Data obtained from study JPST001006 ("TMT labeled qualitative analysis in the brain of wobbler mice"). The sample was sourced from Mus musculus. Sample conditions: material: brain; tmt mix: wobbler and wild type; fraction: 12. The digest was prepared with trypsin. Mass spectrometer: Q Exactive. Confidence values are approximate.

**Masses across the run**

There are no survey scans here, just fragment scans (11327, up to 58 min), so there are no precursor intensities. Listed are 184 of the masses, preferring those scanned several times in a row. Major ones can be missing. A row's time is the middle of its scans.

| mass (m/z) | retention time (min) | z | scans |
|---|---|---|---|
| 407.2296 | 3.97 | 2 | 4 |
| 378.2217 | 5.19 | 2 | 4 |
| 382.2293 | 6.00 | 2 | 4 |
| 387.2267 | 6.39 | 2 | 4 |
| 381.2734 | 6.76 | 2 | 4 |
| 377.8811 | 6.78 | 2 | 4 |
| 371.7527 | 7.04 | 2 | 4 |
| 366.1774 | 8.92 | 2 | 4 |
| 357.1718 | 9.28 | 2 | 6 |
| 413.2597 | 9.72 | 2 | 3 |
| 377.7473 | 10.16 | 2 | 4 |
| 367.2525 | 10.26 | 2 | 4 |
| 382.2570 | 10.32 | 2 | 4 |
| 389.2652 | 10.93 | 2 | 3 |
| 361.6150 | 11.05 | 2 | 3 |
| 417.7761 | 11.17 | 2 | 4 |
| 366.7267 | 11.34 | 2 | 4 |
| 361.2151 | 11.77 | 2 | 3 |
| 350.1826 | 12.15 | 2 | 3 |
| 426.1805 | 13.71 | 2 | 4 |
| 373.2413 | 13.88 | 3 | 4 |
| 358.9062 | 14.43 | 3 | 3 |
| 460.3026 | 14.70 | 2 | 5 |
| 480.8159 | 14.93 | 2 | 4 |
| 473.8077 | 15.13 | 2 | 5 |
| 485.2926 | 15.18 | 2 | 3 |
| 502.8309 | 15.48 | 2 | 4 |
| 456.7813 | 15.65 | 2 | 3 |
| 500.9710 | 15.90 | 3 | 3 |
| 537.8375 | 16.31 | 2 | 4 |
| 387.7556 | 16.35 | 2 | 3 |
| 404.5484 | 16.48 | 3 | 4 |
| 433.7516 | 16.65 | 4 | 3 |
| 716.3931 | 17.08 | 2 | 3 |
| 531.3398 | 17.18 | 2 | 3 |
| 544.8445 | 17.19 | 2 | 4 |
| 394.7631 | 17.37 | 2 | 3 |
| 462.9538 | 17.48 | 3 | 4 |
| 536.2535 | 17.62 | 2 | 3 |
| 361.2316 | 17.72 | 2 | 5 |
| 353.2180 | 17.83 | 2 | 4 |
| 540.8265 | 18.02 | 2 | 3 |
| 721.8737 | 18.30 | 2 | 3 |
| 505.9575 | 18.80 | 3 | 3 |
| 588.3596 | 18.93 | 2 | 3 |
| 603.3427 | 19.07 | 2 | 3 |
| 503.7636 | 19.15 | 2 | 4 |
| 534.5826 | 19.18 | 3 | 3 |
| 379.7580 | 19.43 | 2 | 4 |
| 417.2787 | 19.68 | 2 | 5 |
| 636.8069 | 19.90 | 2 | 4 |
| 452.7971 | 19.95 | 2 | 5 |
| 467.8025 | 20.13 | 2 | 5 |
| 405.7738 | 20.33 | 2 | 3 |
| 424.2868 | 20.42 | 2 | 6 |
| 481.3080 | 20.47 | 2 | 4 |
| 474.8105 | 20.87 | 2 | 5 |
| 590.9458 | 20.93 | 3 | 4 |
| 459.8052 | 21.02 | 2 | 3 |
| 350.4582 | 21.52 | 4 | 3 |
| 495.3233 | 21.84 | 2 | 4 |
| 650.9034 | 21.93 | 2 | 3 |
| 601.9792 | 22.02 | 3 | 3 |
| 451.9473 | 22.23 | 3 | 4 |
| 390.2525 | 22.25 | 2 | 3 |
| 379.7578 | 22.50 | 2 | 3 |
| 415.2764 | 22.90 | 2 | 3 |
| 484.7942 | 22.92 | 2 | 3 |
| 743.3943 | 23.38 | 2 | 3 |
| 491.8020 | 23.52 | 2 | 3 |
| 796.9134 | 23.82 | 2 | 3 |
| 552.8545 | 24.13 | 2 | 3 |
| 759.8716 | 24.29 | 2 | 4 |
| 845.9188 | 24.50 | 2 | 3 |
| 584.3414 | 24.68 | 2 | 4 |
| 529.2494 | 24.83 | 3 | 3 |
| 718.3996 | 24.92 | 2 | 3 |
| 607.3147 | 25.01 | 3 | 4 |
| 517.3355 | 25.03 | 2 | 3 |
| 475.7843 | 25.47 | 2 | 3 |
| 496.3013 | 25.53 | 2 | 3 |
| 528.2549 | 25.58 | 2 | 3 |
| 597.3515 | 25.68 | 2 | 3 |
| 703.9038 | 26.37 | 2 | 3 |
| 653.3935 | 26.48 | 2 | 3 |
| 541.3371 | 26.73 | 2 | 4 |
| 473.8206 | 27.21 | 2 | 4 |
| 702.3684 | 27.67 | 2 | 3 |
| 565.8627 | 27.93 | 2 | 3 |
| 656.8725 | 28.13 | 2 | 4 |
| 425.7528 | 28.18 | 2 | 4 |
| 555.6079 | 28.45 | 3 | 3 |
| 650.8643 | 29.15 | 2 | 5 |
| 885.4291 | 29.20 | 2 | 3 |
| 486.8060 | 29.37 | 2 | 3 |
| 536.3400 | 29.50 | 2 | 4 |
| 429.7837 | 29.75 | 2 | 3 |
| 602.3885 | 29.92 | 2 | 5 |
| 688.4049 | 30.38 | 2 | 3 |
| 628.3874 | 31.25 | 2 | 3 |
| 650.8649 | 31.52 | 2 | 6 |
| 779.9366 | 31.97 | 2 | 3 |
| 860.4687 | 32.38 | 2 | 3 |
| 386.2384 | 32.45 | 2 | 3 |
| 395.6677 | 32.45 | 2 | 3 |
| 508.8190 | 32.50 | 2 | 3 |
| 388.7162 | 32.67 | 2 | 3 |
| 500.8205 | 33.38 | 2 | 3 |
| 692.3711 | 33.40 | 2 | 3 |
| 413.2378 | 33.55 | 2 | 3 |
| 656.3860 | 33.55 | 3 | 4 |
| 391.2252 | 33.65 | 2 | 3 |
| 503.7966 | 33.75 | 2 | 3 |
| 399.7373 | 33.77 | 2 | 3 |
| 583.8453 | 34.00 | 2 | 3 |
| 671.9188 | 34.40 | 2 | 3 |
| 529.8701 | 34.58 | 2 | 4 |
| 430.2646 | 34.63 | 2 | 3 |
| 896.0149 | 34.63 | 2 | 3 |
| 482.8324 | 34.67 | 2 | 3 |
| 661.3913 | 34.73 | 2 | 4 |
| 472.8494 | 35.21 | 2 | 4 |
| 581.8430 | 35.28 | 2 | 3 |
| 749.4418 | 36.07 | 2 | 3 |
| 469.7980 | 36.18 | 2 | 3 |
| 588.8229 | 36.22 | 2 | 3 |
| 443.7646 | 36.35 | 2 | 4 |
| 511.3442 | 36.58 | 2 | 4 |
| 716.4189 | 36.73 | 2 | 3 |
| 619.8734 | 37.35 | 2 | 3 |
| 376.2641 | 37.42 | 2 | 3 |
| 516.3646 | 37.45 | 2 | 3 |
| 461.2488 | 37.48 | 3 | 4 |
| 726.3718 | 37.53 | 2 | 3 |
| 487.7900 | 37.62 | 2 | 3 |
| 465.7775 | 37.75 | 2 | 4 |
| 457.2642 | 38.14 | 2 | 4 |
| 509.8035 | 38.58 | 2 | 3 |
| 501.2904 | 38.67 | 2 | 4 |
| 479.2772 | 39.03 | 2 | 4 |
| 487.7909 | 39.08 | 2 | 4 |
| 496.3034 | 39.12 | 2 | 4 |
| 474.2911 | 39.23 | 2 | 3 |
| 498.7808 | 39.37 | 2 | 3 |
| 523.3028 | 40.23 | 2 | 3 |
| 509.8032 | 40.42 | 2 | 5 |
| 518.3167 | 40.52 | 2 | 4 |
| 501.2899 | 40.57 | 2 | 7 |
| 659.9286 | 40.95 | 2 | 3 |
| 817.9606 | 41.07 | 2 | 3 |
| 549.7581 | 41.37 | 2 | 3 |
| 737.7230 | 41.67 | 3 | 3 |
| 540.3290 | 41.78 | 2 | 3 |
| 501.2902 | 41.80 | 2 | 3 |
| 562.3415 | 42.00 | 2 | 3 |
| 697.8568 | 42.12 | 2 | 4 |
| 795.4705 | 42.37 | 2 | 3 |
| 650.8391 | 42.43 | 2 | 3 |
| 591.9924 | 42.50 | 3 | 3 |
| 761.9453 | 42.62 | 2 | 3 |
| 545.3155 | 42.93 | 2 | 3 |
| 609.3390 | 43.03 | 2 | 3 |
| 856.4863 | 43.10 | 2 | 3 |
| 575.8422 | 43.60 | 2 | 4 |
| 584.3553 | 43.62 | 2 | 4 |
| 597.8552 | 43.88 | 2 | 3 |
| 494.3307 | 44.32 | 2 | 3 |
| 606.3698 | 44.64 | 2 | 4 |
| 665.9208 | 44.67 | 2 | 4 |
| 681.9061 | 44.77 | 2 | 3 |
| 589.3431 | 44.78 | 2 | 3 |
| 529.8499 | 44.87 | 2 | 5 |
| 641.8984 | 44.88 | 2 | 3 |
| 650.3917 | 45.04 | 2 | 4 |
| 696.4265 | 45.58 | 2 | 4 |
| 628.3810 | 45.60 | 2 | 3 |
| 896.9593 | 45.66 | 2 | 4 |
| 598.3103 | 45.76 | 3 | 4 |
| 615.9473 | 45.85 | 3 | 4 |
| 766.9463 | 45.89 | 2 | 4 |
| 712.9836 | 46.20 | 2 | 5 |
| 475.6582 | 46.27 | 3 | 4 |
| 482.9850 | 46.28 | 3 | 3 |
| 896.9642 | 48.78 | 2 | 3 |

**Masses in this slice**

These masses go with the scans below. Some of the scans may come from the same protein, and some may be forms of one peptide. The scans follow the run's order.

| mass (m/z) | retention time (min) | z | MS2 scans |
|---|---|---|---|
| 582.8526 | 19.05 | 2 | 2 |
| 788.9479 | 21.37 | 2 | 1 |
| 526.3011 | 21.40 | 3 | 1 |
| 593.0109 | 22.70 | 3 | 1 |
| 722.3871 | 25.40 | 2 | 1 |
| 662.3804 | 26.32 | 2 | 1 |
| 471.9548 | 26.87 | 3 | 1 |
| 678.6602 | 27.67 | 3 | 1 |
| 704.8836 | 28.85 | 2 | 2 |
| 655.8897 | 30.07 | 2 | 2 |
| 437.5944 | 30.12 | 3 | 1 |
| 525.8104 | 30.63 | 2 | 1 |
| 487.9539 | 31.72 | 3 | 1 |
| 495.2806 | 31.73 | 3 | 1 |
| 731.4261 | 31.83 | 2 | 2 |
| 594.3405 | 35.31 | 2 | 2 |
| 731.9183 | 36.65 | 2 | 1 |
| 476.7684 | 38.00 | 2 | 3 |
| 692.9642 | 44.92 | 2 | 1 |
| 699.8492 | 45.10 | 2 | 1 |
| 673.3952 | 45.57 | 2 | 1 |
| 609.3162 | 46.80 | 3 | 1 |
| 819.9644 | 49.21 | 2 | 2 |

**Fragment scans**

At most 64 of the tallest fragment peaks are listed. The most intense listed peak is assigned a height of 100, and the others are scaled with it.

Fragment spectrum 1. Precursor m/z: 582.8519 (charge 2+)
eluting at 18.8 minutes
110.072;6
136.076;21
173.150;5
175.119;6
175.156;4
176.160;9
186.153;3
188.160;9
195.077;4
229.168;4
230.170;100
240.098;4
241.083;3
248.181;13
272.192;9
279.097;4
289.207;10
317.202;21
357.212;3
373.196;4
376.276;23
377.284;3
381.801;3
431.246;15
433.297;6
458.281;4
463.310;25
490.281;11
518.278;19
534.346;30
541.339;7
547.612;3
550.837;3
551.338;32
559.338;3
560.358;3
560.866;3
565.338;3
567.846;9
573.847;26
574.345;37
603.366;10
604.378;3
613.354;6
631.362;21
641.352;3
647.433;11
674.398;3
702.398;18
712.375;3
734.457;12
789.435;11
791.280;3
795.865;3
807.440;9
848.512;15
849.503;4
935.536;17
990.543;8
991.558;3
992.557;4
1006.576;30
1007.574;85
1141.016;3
Fragment matches:
376.276,y1
463.310,y2
534.346,y3
647.433,y4
734.457,y5
848.512,y6
317.202,b1
431.246,b2
518.278,b3
631.362,b4
702.398,b5
789.435,b6
613.354,b4-18
289.207,a1
490.281,a3
603.366,a4
573.847,p-18^2
574.345,p-17^2
230.170,whole tag
Potential peptides:
  [TMT6plex]-SNSLASK[TMT6plex] [99%]
Protein: RasGAP-activating-like protein 1 (Rasal1, Q9Z268) (or a close relative)

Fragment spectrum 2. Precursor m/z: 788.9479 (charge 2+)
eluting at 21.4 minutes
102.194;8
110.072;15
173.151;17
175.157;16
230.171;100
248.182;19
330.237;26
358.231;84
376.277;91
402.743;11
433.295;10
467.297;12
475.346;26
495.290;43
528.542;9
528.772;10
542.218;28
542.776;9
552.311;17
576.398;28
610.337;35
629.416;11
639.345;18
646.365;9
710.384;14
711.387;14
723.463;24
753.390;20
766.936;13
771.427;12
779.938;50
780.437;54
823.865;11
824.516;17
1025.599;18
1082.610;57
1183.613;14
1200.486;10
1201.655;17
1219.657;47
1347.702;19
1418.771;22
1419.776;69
Fragment matches:
376.277,y1
475.346,y2
576.398,y3
723.463,y4
824.516,y5
1025.599,y7
1082.610,y8
610.337,y9^2
358.231,b1
495.290,b2
552.311,b3
639.345,b4
753.390,b5
1201.655,y9-18
542.776,b8-18^2
1183.613,b9-18
330.237,a1
467.297,a2
779.938,p-18^2
780.437,p-17^2
110.072,imm H
230.171,whole tag
Potential peptides:
  [TMT6plex]-QHGSNTFTVK[TMT6plex] [99%]
Protein: Myc box-dependent-interacting protein 1 (Bin1, O08539)

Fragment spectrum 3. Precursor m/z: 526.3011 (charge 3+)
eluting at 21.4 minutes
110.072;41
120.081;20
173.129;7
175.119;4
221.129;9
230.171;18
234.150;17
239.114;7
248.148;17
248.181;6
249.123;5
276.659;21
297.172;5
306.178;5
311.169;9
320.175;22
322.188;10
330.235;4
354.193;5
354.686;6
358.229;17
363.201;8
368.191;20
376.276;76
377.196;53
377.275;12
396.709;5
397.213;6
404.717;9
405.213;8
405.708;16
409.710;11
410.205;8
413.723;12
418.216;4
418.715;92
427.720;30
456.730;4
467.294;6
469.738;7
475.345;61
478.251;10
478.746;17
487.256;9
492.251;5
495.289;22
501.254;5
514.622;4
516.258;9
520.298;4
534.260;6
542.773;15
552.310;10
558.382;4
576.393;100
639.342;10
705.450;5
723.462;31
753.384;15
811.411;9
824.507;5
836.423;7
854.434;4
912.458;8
Same neutral mass as scan 2, in a different charge state and at about the same time. The peaks in common include scan 2's b3, b4, b5, y1, y2, y3, y4 and y5.
Fragment matches:
376.276,y1
475.345,y2
576.393,y3
723.462,y4
824.507,y5
358.229,b1
495.289,b2
248.148,b2^2
552.310,b3
276.659,b3^2
639.342,b4
320.175,b4^2
753.384,b5
377.196,b5^2
854.434,b6
427.720,b6^2
501.254,b7^2
558.382,y3-18
705.450,y4-18
311.169,b4-18^2
368.191,b5-18^2
836.423,b6-18
418.715,b6-18^2
492.251,b7-18^2
542.773,b8-18^2
330.235,a1
467.294,a2
520.298,p-18^3
221.129,int. TF-28
249.123,int. TF
110.072,imm H
120.081,imm F
230.171,whole tag
Potential peptides:
  [TMT6plex]-QHGSNTFTVK[TMT6plex] [99%]
Protein: Myc box-dependent-interacting protein 1 (Bin1, O08539)

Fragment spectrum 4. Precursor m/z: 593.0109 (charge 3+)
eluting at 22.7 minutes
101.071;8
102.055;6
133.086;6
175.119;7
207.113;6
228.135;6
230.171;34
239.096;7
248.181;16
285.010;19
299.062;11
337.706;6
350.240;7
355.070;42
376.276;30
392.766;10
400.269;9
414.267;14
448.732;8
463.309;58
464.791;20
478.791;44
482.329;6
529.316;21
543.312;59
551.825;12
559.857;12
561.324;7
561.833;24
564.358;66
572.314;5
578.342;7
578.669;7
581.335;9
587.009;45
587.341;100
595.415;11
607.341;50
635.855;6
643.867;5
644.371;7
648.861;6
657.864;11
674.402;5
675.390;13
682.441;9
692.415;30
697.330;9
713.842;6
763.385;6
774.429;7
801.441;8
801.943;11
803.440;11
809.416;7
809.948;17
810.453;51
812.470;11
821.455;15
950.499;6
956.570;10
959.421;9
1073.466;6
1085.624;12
Fragment matches:
376.276,y1
463.309,y2
564.358,y3
692.415,y4
821.455,y5
950.499,y6
350.240,b4^2
414.267,b5^2
956.570,b6
478.791,b6^2
1085.624,b7
543.312,b7^2
607.341,b8^2
657.864,b9^2
674.402,y4-18
675.390,y4-17
337.706,y4-18^2
803.440,y5-18
482.329,b2-17
595.415,b3-17
682.441,b4-17
648.861,b9-18^2
587.009,p-18^3
587.341,p-17^3
101.071,imm Q
102.055,imm E
230.171,whole tag
Potential peptides:
  [TMT6plex]-RLLSQEEQTSK[TMT6plex] [99%]
Protein: Ras/Rap GTPase-activating protein SynGAP (Syngap1, F6SEU4)

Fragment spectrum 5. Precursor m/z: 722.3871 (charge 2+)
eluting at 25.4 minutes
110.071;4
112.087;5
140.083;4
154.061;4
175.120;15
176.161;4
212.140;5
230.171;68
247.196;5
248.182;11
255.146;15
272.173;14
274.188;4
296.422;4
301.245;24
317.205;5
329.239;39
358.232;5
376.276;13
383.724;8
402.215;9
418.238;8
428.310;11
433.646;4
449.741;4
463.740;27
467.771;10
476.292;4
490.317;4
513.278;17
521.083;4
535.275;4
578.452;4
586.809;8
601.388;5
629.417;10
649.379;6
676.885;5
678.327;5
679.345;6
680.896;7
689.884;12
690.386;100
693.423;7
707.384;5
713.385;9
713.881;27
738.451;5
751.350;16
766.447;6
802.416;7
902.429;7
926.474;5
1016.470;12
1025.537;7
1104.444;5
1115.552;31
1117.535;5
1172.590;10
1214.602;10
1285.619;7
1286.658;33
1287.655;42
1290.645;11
Fragment matches:
175.120,y1
272.173,y2
678.327,y5
902.429,y7
1016.470,y8
1115.552,y9
329.239,b1
428.310,b2
766.447,b5
383.724,b5^2
926.474,b6
463.740,b6^2
1025.537,b7
513.278,b7^2
1172.590,b8
586.809,b8^2
255.146,y2-17
402.215,y3-17
301.245,a1
738.451,a5
713.385,p-18^2
713.881,p-17^2
110.071,imm H
112.087,imm R-17
230.171,whole tag
Potential peptides:
  [TMT6plex]-VVNSHC[Carbamidomethyl]VFPR [99%]
Protein: Ras/Rap GTPase-activating protein SynGAP (Syngap1, F6SEU4)

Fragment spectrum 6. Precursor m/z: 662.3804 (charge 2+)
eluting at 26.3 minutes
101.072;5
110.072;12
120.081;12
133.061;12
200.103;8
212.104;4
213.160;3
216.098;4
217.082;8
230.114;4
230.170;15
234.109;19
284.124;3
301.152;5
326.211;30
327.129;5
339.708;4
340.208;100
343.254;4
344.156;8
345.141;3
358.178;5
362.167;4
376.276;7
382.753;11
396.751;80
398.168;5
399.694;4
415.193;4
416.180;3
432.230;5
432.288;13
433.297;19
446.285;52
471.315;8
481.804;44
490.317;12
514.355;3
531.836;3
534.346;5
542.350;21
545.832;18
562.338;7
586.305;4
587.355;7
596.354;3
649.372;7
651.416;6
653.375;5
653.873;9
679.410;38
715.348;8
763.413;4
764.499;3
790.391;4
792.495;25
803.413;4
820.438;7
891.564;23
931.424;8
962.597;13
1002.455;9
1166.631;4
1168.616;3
Fragment matches:
133.061,y1
234.109,y2
362.167,y3
343.254,b1
471.315,b2
542.350,b3
679.410,b4
792.495,b5
396.751,b5^2
891.564,b6
446.285,b6^2
962.597,b7
481.804,b7^2
545.832,b8^2
596.354,b9^2
216.098,y2-18
217.082,y2-17
344.156,y3-18
345.141,y3-17
415.193,y4-18
416.180,y4-17
587.355,b9-18^2
514.355,a3
651.416,a4
764.499,a5
653.375,p-18^2
653.873,p-17^2
200.103,int. QA
212.104,int. QT-18
213.160,int. LV
230.114,int. QT
301.152,int. AQT
101.072,imm Q
110.072,imm H
230.170,whole tag
Potential peptides:
  [TMT6plex]-LQAHLVAQTN [99%]
Protein: Myc box-dependent-interacting protein 1 (Bin1, O08539)

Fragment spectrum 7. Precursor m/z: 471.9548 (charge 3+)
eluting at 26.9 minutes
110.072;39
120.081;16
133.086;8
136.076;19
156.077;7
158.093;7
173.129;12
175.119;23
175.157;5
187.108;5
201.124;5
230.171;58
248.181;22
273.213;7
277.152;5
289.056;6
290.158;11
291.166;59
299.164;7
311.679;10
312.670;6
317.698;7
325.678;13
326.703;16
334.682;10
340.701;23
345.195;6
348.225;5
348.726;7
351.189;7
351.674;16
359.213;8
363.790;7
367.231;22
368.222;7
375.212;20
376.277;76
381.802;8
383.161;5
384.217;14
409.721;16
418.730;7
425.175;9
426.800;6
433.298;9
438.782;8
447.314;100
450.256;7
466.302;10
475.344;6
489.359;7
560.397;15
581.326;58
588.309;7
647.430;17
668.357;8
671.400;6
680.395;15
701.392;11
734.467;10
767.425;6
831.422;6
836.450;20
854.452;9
Fragment matches:
376.277,y1
447.314,y2
560.397,y3
647.430,y4
734.467,y5
367.231,b1
466.302,b2
581.326,b3
291.166,b3^2
680.395,b4
340.701,b4^2
767.425,b5
384.217,b5^2
854.452,b6
375.212,b5-18^2
836.450,b6-18
418.730,b6-18^2
173.129,int. SI-28
187.108,int. VS
201.124,int. SI
110.072,imm H
230.171,whole tag
Potential peptides:
  [TMT6plex]-HVDVSSIAK[TMT6plex] [99%]
Protein: Mitogen-activated protein kinase 10 (Mapk10, Q61831)

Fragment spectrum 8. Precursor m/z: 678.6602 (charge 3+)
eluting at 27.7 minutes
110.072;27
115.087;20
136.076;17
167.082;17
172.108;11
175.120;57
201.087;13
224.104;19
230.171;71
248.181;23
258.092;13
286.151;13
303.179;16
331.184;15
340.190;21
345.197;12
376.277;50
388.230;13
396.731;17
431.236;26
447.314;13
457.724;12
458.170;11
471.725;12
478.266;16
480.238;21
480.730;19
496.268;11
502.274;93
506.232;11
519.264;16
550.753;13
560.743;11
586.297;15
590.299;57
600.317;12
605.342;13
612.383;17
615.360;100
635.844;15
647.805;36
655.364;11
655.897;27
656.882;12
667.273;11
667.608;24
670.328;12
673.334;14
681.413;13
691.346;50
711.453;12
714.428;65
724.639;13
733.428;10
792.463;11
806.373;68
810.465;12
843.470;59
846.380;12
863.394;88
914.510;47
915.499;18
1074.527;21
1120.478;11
Fragment matches:
175.120,y1
303.179,y2
431.236,y3
502.274,y4
615.360,y5
714.428,y6
843.470,y7
914.510,y8
1074.527,y9
586.297,y10^2
345.197,b1
519.264,b3
590.299,b4
691.346,b5
806.373,b6
863.394,b7
1120.478,b9
286.151,y2-17
673.334,b5-18
201.087,int. AE
258.092,int. PC[Carbamidomethyl]
458.170,int. PC[Carbamidomethyl]AE
670.328,int. PC[Carbamidomethyl]AEVL
230.171,whole tag
Potential peptides:
  [TMT6plex]-DSSATDGPC[Carbamidomethyl]AEVLAQQR [99%]
Protein: RasGAP-activating-like protein 1 (Rasal1, Q9Z268)

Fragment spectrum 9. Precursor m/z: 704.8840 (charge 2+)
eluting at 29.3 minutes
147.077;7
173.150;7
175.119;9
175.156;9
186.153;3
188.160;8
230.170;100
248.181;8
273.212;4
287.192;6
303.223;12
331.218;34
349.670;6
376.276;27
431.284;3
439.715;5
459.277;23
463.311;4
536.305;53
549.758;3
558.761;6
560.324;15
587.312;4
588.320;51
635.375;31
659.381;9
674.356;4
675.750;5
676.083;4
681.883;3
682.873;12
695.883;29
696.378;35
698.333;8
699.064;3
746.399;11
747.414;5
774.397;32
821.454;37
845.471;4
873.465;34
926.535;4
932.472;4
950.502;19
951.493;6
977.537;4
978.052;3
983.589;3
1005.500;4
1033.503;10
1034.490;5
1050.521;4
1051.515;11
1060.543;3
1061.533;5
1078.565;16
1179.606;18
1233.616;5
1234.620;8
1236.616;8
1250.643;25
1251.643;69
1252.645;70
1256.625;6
Fragment matches:
376.276,y1
536.305,y2
635.375,y3
821.454,y4
950.502,y5
1078.565,y6
331.218,b1
459.277,b2
588.320,b3
774.397,b4
873.465,b5
1033.503,b6
1060.543,y6-18
1061.533,y6-17
303.223,a1
431.284,a2
560.324,a3
746.399,a4
845.471,a5
1005.500,a6
695.883,p-18^2
696.378,p-17^2
230.170,whole tag
Potential peptides:
  [TMT6plex]-TQEWVC[Carbamidomethyl]K[TMT6plex] [99%]
Protein: Oxysterol-binding protein-related protein 8 (Osbpl8, B9EJ86)

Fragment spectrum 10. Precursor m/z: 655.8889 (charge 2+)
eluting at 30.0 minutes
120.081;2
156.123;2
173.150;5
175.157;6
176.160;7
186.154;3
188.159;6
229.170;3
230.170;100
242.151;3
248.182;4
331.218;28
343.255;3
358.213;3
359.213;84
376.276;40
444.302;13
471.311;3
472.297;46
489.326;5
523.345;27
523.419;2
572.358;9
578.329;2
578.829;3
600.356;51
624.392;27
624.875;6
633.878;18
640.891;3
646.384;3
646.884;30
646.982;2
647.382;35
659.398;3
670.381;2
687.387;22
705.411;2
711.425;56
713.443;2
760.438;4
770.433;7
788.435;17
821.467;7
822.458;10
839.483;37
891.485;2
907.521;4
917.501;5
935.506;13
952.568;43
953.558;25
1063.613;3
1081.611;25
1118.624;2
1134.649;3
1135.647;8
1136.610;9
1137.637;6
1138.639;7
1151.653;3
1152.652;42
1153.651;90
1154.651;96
Fragment matches:
376.276,y1
523.345,y2
624.392,y3
711.425,y4
839.483,y5
952.568,y6
359.213,b1
472.297,b2
600.356,b3
687.387,b4
788.435,b5
935.506,b6
821.467,y5-18
822.458,y5-17
770.433,b5-18
917.501,b6-18
331.218,a1
444.302,a2
572.358,a3
760.438,a5
646.884,p-18^2
647.382,p-17^2
242.151,int. LQ
120.081,imm F
230.170,whole tag
Potential peptides:
  [TMT6plex]-ELQSTFK[TMT6plex] [99%]
Protein: EF-hand domain-containing protein D2 (Efhd2, Q9D8Y0)

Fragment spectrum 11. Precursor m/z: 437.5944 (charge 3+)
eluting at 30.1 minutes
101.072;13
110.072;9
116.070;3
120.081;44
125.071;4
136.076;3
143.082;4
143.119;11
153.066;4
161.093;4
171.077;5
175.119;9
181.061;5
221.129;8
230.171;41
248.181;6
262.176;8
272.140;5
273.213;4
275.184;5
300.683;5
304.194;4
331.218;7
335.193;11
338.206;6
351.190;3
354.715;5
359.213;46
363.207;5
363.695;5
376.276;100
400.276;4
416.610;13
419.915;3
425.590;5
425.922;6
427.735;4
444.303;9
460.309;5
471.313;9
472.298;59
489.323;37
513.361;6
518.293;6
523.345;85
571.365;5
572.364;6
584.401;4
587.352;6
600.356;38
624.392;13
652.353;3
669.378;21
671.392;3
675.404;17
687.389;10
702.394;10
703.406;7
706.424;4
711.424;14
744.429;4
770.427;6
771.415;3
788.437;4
Same neutral mass as scan 10, in a different charge state and at about the same time. Recurring here: scan 10's b2, b3, b4, b5, y1, y2, y3 and y4.
Fragment matches:
376.276,y1
523.345,y2
262.176,y2^2
624.392,y3
711.424,y4
359.213,b1
472.298,b2
600.356,b3
687.389,b4
788.437,b5
669.378,b4-18
770.427,b5-18
771.415,b5-17
331.218,a1
444.303,a2
572.364,a3
101.072,imm Q
120.081,imm F
230.171,whole tag
Potential peptides:
  [TMT6plex]-ELQSTFK[TMT6plex] [99%]
Protein: EF-hand domain-containing protein D2 (Efhd2, Q9D8Y0)

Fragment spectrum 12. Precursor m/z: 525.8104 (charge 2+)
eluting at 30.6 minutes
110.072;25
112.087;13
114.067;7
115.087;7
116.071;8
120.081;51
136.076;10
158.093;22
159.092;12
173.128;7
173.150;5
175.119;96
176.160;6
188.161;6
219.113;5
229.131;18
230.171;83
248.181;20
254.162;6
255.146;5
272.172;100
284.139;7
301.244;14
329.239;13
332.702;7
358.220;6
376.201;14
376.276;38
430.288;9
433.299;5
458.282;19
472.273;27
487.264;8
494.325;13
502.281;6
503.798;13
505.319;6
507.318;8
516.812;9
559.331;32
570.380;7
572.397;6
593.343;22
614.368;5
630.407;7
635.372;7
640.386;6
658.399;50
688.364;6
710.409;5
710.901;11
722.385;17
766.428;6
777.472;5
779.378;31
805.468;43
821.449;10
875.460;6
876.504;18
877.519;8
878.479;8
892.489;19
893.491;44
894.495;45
Fragment matches:
175.119,y1
593.343,y5
722.385,y6
329.239,b1
458.282,b2
559.331,b3
658.399,b4
805.468,b5
876.504,b6
158.093,y1-17
229.131,y2-17
376.201,y3-17
640.386,b4-18
301.244,a1
430.288,a2
630.407,a4
777.472,a5
516.812,p-18^2
112.087,imm R-17
120.081,imm F
230.171,whole tag
Potential peptides:
  [TMT6plex]-VETVFAR [99%]
Protein: Phosphatidylinositol 4,5-bisphosphate 5-phosphatase A (Inpp5j, P59644)

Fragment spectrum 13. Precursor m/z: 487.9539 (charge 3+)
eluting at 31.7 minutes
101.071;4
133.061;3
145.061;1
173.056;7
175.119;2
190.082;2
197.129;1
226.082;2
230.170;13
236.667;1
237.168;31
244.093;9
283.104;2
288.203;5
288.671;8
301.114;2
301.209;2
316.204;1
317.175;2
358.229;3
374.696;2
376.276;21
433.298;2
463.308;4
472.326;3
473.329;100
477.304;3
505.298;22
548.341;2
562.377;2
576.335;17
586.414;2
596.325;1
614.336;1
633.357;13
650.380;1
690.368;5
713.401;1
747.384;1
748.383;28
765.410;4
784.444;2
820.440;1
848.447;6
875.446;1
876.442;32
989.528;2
Fragment matches:
376.276,y1
473.329,y2
237.168,y2^2
586.414,y3
301.209,b1
358.229,b2
505.298,b3
576.335,b4
633.357,b5
748.383,b6
876.442,b7
989.528,b8
477.304,a3
548.341,a4
848.447,a7
145.061,int. GD-28
173.056,int. GD
244.093,int. DQ
301.114,int. GDQ
101.071,imm Q
230.170,whole tag
Potential peptides:
  [TMT6plex]-AGFAGDQIPK[TMT6plex] [99%]
Protein: Beta-centractin (Actr1b, Q8R5C5) (or a close relative)

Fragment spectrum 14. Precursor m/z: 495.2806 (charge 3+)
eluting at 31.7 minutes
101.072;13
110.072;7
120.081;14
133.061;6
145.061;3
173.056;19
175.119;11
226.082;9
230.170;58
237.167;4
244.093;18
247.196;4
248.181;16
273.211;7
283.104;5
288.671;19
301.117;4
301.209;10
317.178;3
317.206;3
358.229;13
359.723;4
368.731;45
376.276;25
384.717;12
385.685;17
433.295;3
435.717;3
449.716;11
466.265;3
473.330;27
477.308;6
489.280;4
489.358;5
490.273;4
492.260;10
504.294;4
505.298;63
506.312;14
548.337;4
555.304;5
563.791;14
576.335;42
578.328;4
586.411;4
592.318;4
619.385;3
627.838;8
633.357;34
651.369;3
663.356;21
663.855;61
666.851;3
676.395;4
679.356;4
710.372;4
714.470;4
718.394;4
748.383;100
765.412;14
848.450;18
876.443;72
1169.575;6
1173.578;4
Against scan 13, this peptide measures about 21.98 Da heavier. Shared peaks include that scan's b2, b3, b4, b5, y1, y2, y2^2 and y3.
Fragment matches:
376.276,y1
473.330,y2
237.167,y2^2
586.411,y3
714.470,y4
490.273,y7^2
592.318,y9^2
301.209,b1
358.229,b2
505.298,b3
576.335,b4
633.357,b5
273.211,a1
548.337,a4
489.280,p-18^3
101.072,imm Q
120.081,imm F
230.170,whole tag
Potential peptides:
  [TMT6plex]-AGFAGDQIPK[TMT6plex] with a sodium ion in place of a proton (+21.982 Da); the site is not settled [90%]
Protein: Beta-centractin (Actr1b, Q8R5C5) (or a close relative)

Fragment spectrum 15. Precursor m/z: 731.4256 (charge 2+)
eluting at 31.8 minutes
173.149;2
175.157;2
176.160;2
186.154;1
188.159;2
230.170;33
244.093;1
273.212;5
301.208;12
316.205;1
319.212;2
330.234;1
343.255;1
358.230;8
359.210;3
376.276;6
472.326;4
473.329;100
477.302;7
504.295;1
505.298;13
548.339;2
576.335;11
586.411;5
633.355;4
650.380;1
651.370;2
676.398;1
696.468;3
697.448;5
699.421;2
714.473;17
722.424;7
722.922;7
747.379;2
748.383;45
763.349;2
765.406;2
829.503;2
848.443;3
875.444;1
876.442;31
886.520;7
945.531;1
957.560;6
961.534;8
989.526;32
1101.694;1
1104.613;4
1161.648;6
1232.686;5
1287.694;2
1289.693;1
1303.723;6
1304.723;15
The same neutral mass as scan 13, in a different charge state and at about the same time. Shared peaks include that scan's b4, b5, b6, b7, b8, y1, y2 and y3.
Fragment matches:
376.276,y1
473.329,y2
586.411,y3
714.473,y4
829.503,y5
886.520,y6
957.560,y7
1161.648,y9
301.208,b1
358.230,b2
505.298,b3
576.335,b4
633.355,b5
748.383,b6
876.442,b7
989.526,b8
697.448,y4-17
273.212,a1
330.234,a2
477.302,a3
548.339,a4
848.443,a7
961.534,a8
722.424,p-18^2
244.093,int. DQ
230.170,whole tag
722.922,p-18^2 iso1
Potential peptides:
  [TMT6plex]-AGFAGDQIPK[TMT6plex] [99%]
Protein: Beta-centractin (Actr1b, Q8R5C5) (or a close relative)

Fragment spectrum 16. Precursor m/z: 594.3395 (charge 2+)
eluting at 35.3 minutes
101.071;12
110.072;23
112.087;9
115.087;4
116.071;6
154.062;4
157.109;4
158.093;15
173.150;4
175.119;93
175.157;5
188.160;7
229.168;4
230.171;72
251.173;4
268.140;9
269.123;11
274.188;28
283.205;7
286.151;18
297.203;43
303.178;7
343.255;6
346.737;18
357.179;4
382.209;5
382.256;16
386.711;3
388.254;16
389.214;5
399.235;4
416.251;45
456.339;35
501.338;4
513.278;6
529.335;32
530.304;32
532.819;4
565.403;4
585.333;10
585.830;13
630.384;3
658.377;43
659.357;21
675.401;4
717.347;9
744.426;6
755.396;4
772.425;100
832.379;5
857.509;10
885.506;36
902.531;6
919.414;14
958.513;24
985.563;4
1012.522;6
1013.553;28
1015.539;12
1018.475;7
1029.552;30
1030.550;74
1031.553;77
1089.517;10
Fragment matches:
175.119,y1
303.178,y2
530.304,y4
416.251,b1
529.335,b2
658.377,b3
772.425,b4
885.506,b5
157.109,y1-18
158.093,y1-17
286.151,y2-17
399.235,y3-17
513.278,y4-17
755.396,b4-17
388.254,a1
501.338,a2
630.384,a3
744.426,a4
857.509,a5
585.333,p-18^2
585.830,p-17^2
357.179,int. IEN
101.071,imm Q
112.087,imm R-17
230.171,whole tag
Potential peptides:
  [TMT6plex]-WIENLQR [99%]
Protein: Ras/Rap GTPase-activating protein SynGAP (Syngap1, F6SEU4)

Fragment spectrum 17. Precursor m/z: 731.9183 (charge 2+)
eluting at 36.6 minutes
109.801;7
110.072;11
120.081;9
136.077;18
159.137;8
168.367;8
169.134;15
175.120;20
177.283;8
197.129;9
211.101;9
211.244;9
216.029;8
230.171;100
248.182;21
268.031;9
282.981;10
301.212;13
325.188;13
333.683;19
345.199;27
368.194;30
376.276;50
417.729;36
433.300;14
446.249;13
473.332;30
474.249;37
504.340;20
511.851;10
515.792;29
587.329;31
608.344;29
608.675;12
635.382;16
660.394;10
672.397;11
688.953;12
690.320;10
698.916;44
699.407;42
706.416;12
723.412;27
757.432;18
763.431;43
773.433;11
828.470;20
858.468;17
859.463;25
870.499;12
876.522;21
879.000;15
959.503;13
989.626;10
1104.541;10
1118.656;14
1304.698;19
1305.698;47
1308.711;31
Fragment matches:
376.276,y1
504.340,y2
635.382,y3
706.416,y4
763.431,y5
876.522,y6
989.626,y7
1118.656,y8
345.199,b1
474.249,b2
587.329,b3
757.432,b5
828.470,b6
959.503,b7
446.249,a2
723.412,p-17^2
230.171,whole tag
Potential peptides:
  [TMT6plex]-DEILGAMQK[TMT6plex] [99%]
Protein: Coiled-coil-helix-coiled-coil-helix domain-containing protein 7 (Chchd7, Q8K2Q5)

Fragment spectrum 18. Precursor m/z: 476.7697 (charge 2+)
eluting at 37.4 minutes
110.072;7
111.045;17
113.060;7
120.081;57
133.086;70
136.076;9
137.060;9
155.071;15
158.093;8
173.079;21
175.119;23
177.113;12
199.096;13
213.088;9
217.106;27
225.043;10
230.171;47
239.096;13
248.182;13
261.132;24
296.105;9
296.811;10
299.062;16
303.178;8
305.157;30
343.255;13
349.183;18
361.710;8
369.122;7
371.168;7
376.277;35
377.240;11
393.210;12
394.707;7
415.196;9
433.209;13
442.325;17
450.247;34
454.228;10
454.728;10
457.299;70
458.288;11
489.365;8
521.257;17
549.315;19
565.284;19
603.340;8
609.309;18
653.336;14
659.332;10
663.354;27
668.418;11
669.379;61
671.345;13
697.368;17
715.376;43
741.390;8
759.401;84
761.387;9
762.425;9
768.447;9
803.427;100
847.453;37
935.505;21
Fragment matches: no assignments
Potential peptides: no confident match

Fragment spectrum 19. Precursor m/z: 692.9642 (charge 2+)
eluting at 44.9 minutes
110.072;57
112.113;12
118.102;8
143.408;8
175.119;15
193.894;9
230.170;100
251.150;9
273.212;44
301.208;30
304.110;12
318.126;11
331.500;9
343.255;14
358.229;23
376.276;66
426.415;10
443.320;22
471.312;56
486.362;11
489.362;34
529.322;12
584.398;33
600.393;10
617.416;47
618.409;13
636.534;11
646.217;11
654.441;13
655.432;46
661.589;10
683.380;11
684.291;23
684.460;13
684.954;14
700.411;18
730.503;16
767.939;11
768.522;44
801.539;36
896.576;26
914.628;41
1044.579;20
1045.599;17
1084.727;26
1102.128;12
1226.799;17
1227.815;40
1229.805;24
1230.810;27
Fragment matches:
376.276,y1
489.362,y2
617.416,y3
730.503,y4
801.539,y5
914.628,y6
1084.727,y8
301.208,b1
358.229,b2
471.312,b3
584.398,b4
655.432,b5
768.522,b6
896.576,b7
600.393,y3-17
273.212,a1
443.320,a3
684.460,p-17^2
230.170,whole tag
Potential peptides:
  [TMT6plex]-AGILAIQLK[TMT6plex] [99%]
Protein: Trafficking protein particle complex subunit 11 (Trappc11, B2RXC1)

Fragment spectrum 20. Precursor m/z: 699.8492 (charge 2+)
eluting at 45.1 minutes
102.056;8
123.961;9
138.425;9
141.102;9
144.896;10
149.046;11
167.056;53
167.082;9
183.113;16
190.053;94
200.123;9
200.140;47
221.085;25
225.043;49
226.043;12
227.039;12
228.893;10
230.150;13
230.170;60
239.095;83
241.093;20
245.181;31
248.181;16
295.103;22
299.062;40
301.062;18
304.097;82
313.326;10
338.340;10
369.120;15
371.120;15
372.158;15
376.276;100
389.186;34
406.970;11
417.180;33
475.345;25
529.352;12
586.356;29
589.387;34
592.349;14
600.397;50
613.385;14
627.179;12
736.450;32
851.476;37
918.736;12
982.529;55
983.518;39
Fragment matches:
376.276,y1
475.345,y2
589.387,y3
736.450,y4
851.476,y5
982.529,y6
190.053,b1
304.097,b2
417.180,b3
389.186,a3
230.170,whole tag
Potential peptides:
  [Acetyl]-M[Oxidation]NIMDFNVK[TMT6plex] [99%]
Protein: Endophilin-B1 (Sh3glb1, Q9JK48)

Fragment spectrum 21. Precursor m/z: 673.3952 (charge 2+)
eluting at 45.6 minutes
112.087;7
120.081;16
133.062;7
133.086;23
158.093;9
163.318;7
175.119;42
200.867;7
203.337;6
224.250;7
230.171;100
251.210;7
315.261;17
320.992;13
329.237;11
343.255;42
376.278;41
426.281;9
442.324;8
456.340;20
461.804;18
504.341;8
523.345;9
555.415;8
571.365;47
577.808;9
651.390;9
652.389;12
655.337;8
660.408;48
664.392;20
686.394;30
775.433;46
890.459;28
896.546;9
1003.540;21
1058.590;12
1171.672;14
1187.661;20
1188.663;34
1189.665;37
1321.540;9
Fragment matches:
175.119,y1
660.408,y6
775.433,y7
890.459,y8
1003.540,y9
343.255,b1
456.340,b2
571.365,b3
686.394,b4
1058.590,b8
1171.672,b9
158.093,y1-17
315.261,a1
664.392,p-18^2
112.087,imm R-17
230.171,whole tag
Potential peptides:
  [TMT6plex]-LLN[Deamidated]DISTALR [99%]
Protein: Ras/Rap GTPase-activating protein SynGAP (Syngap1, F6SEU4)

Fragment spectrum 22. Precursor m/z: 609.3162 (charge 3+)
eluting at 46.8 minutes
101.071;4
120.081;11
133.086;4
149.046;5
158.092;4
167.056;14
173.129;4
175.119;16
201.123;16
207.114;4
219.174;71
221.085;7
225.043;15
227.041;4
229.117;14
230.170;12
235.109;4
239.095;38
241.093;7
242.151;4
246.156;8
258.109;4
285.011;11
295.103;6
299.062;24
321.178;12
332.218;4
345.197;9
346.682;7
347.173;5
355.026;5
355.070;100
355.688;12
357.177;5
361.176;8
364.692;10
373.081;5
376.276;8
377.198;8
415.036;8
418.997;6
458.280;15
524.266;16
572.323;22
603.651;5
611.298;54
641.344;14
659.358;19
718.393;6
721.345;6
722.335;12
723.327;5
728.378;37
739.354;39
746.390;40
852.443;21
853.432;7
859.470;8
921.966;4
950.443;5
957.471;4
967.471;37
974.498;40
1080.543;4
Fragment matches:
175.119,y1
246.156,y2
377.198,y3
524.266,y4
611.298,y5
739.354,y6
852.443,y7
967.471,y8
1080.543,y9
345.197,b1
458.280,b2
572.323,b3
659.358,b4
746.390,b5
859.470,b6
974.498,b7
158.092,y1-17
721.345,y6-18
722.335,y6-17
361.176,y6-18^2
950.443,y8-17
641.344,b4-18
728.378,b5-18
957.471,b7-17
718.393,a5
173.129,int. SI-28
201.123,int. SI
207.114,int. SF-28
229.117,int. ID
235.109,int. SF
242.151,int. LQ
357.177,int. DLQ
101.071,imm Q
120.081,imm F
230.170,whole tag
Potential peptides:
  [TMT6plex]-DLNSSIDLQSFMAR [99%]
Protein: Ras/Rap GTPase-activating protein SynGAP (Syngap1, F6SEU4)

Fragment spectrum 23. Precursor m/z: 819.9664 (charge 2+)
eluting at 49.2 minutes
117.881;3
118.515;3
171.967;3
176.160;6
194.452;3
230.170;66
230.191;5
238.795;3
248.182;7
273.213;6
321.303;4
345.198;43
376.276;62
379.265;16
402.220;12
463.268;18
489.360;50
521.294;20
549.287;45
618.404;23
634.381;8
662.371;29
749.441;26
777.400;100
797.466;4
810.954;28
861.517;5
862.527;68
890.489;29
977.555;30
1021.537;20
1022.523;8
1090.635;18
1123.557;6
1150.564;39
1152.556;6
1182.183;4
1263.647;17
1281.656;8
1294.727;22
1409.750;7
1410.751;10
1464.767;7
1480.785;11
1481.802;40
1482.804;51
Fragment matches:
376.276,y1
489.360,y2
618.404,y3
749.441,y4
862.527,y5
977.555,y6
1090.635,y7
1294.727,y9
345.198,b1
402.220,b2
549.287,b3
662.371,b4
777.400,b5
890.489,b6
1150.564,b8
1263.647,b9
521.294,a3
634.381,a4
810.954,p-18^2
230.170,whole tag
Potential peptides:
  [TMT6plex]-DGFIDLMELK[TMT6plex] [99%]
Protein: EF-hand domain-containing protein D2 (Efhd2, Q9D8Y0) (or a close relative)

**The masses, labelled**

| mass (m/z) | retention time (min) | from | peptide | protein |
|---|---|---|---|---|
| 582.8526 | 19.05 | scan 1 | [TMT6plex]-SNSLASK[TMT6plex] | Rasal1 (or a close relative) |
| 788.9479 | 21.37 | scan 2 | [TMT6plex]-QHGSNTFTVK[TMT6plex] | Bin1 |
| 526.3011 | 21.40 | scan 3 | [TMT6plex]-QHGSNTFTVK[TMT6plex] | Bin1 |
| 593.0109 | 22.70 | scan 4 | [TMT6plex]-RLLSQEEQTSK[TMT6plex] | Syngap1 |
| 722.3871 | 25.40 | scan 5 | [TMT6plex]-VVNSHC[Carbamidomethyl]VFPR | Syngap1 |
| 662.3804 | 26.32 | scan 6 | [TMT6plex]-LQAHLVAQTN | Bin1 |
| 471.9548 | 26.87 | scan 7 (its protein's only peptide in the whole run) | [TMT6plex]-HVDVSSIAK[TMT6plex] | Mapk10 (rests on one peptide) |
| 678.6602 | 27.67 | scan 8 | [TMT6plex]-DSSATDGPC[Carbamidomethyl]AEVLAQQR | Rasal1 |
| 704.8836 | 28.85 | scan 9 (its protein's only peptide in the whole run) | [TMT6plex]-TQEWVC[Carbamidomethyl]K[TMT6plex] | Osbpl8 (rests on one peptide) |
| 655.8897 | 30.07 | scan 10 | [TMT6plex]-ELQSTFK[TMT6plex] | Efhd2 |
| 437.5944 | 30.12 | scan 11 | [TMT6plex]-ELQSTFK[TMT6plex] | Efhd2 |
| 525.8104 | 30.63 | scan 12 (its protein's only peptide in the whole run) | [TMT6plex]-VETVFAR | Inpp5j (rests on one peptide) |
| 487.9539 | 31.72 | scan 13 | [TMT6plex]-AGFAGDQIPK[TMT6plex] | Actr1b (or a close relative) |
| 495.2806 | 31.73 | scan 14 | [TMT6plex]-AGFAGDQIPK[TMT6plex] with a sodium ion in place of a proton (+21.982 Da); the site is not settled | Actr1b (or a close relative) |
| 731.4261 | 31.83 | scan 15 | [TMT6plex]-AGFAGDQIPK[TMT6plex] | Actr1b (or a close relative) |
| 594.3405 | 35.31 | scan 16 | [TMT6plex]-WIENLQR | Syngap1 |
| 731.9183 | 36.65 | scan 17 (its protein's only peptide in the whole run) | [TMT6plex]-DEILGAMQK[TMT6plex] | Chchd7 (rests on one peptide) |
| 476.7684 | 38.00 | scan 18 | probably a PEG-type polymer or detergent, one of a series 44.026 Da apart in neutral mass | - |
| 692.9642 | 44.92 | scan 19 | [TMT6plex]-AGILAIQLK[TMT6plex] | Trappc11 |
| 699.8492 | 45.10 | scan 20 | [Acetyl]-M[Oxidation]NIMDFNVK[TMT6plex] | Sh3glb1 |
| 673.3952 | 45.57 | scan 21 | [TMT6plex]-LLN[Deamidated]DISTALR | Syngap1 |
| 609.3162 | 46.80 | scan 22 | [TMT6plex]-DLNSSIDLQSFMAR | Syngap1 |
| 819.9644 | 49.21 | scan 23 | [TMT6plex]-DGFIDLMELK[TMT6plex] | Efhd2 (or a close relative) |

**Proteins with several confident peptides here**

- Scans 1 and 8: 2 peptides of RasGAP-activating-like protein 1 (Rasal1, Q9Z268). These scans cover residues 342-348 and 759-775 of its 799 residues. 1 of the peptides could also come from a close relative.
- Scans 2, 3 and 6: 2 peptides of Myc box-dependent-interacting protein 1 (Bin1, O08539). These scans cover residues 190-199 and 273-282 of its 588 residues.
- Scans 4, 5, 16, 21 and 22: 5 peptides of Ras/Rap GTPase-activating protein SynGAP (Syngap1, F6SEU4). These scans cover residues 242-248, 554-563, 717-726, 762-775 and 1219-1229 of its 1340 residues.
- Scans 10, 11 and 23: 2 peptides of EF-hand domain-containing protein D2 (Efhd2, Q9D8Y0). These scans cover residues 109-118 and 234-240 of its 240 residues. 1 of the peptides could also come from a close relative.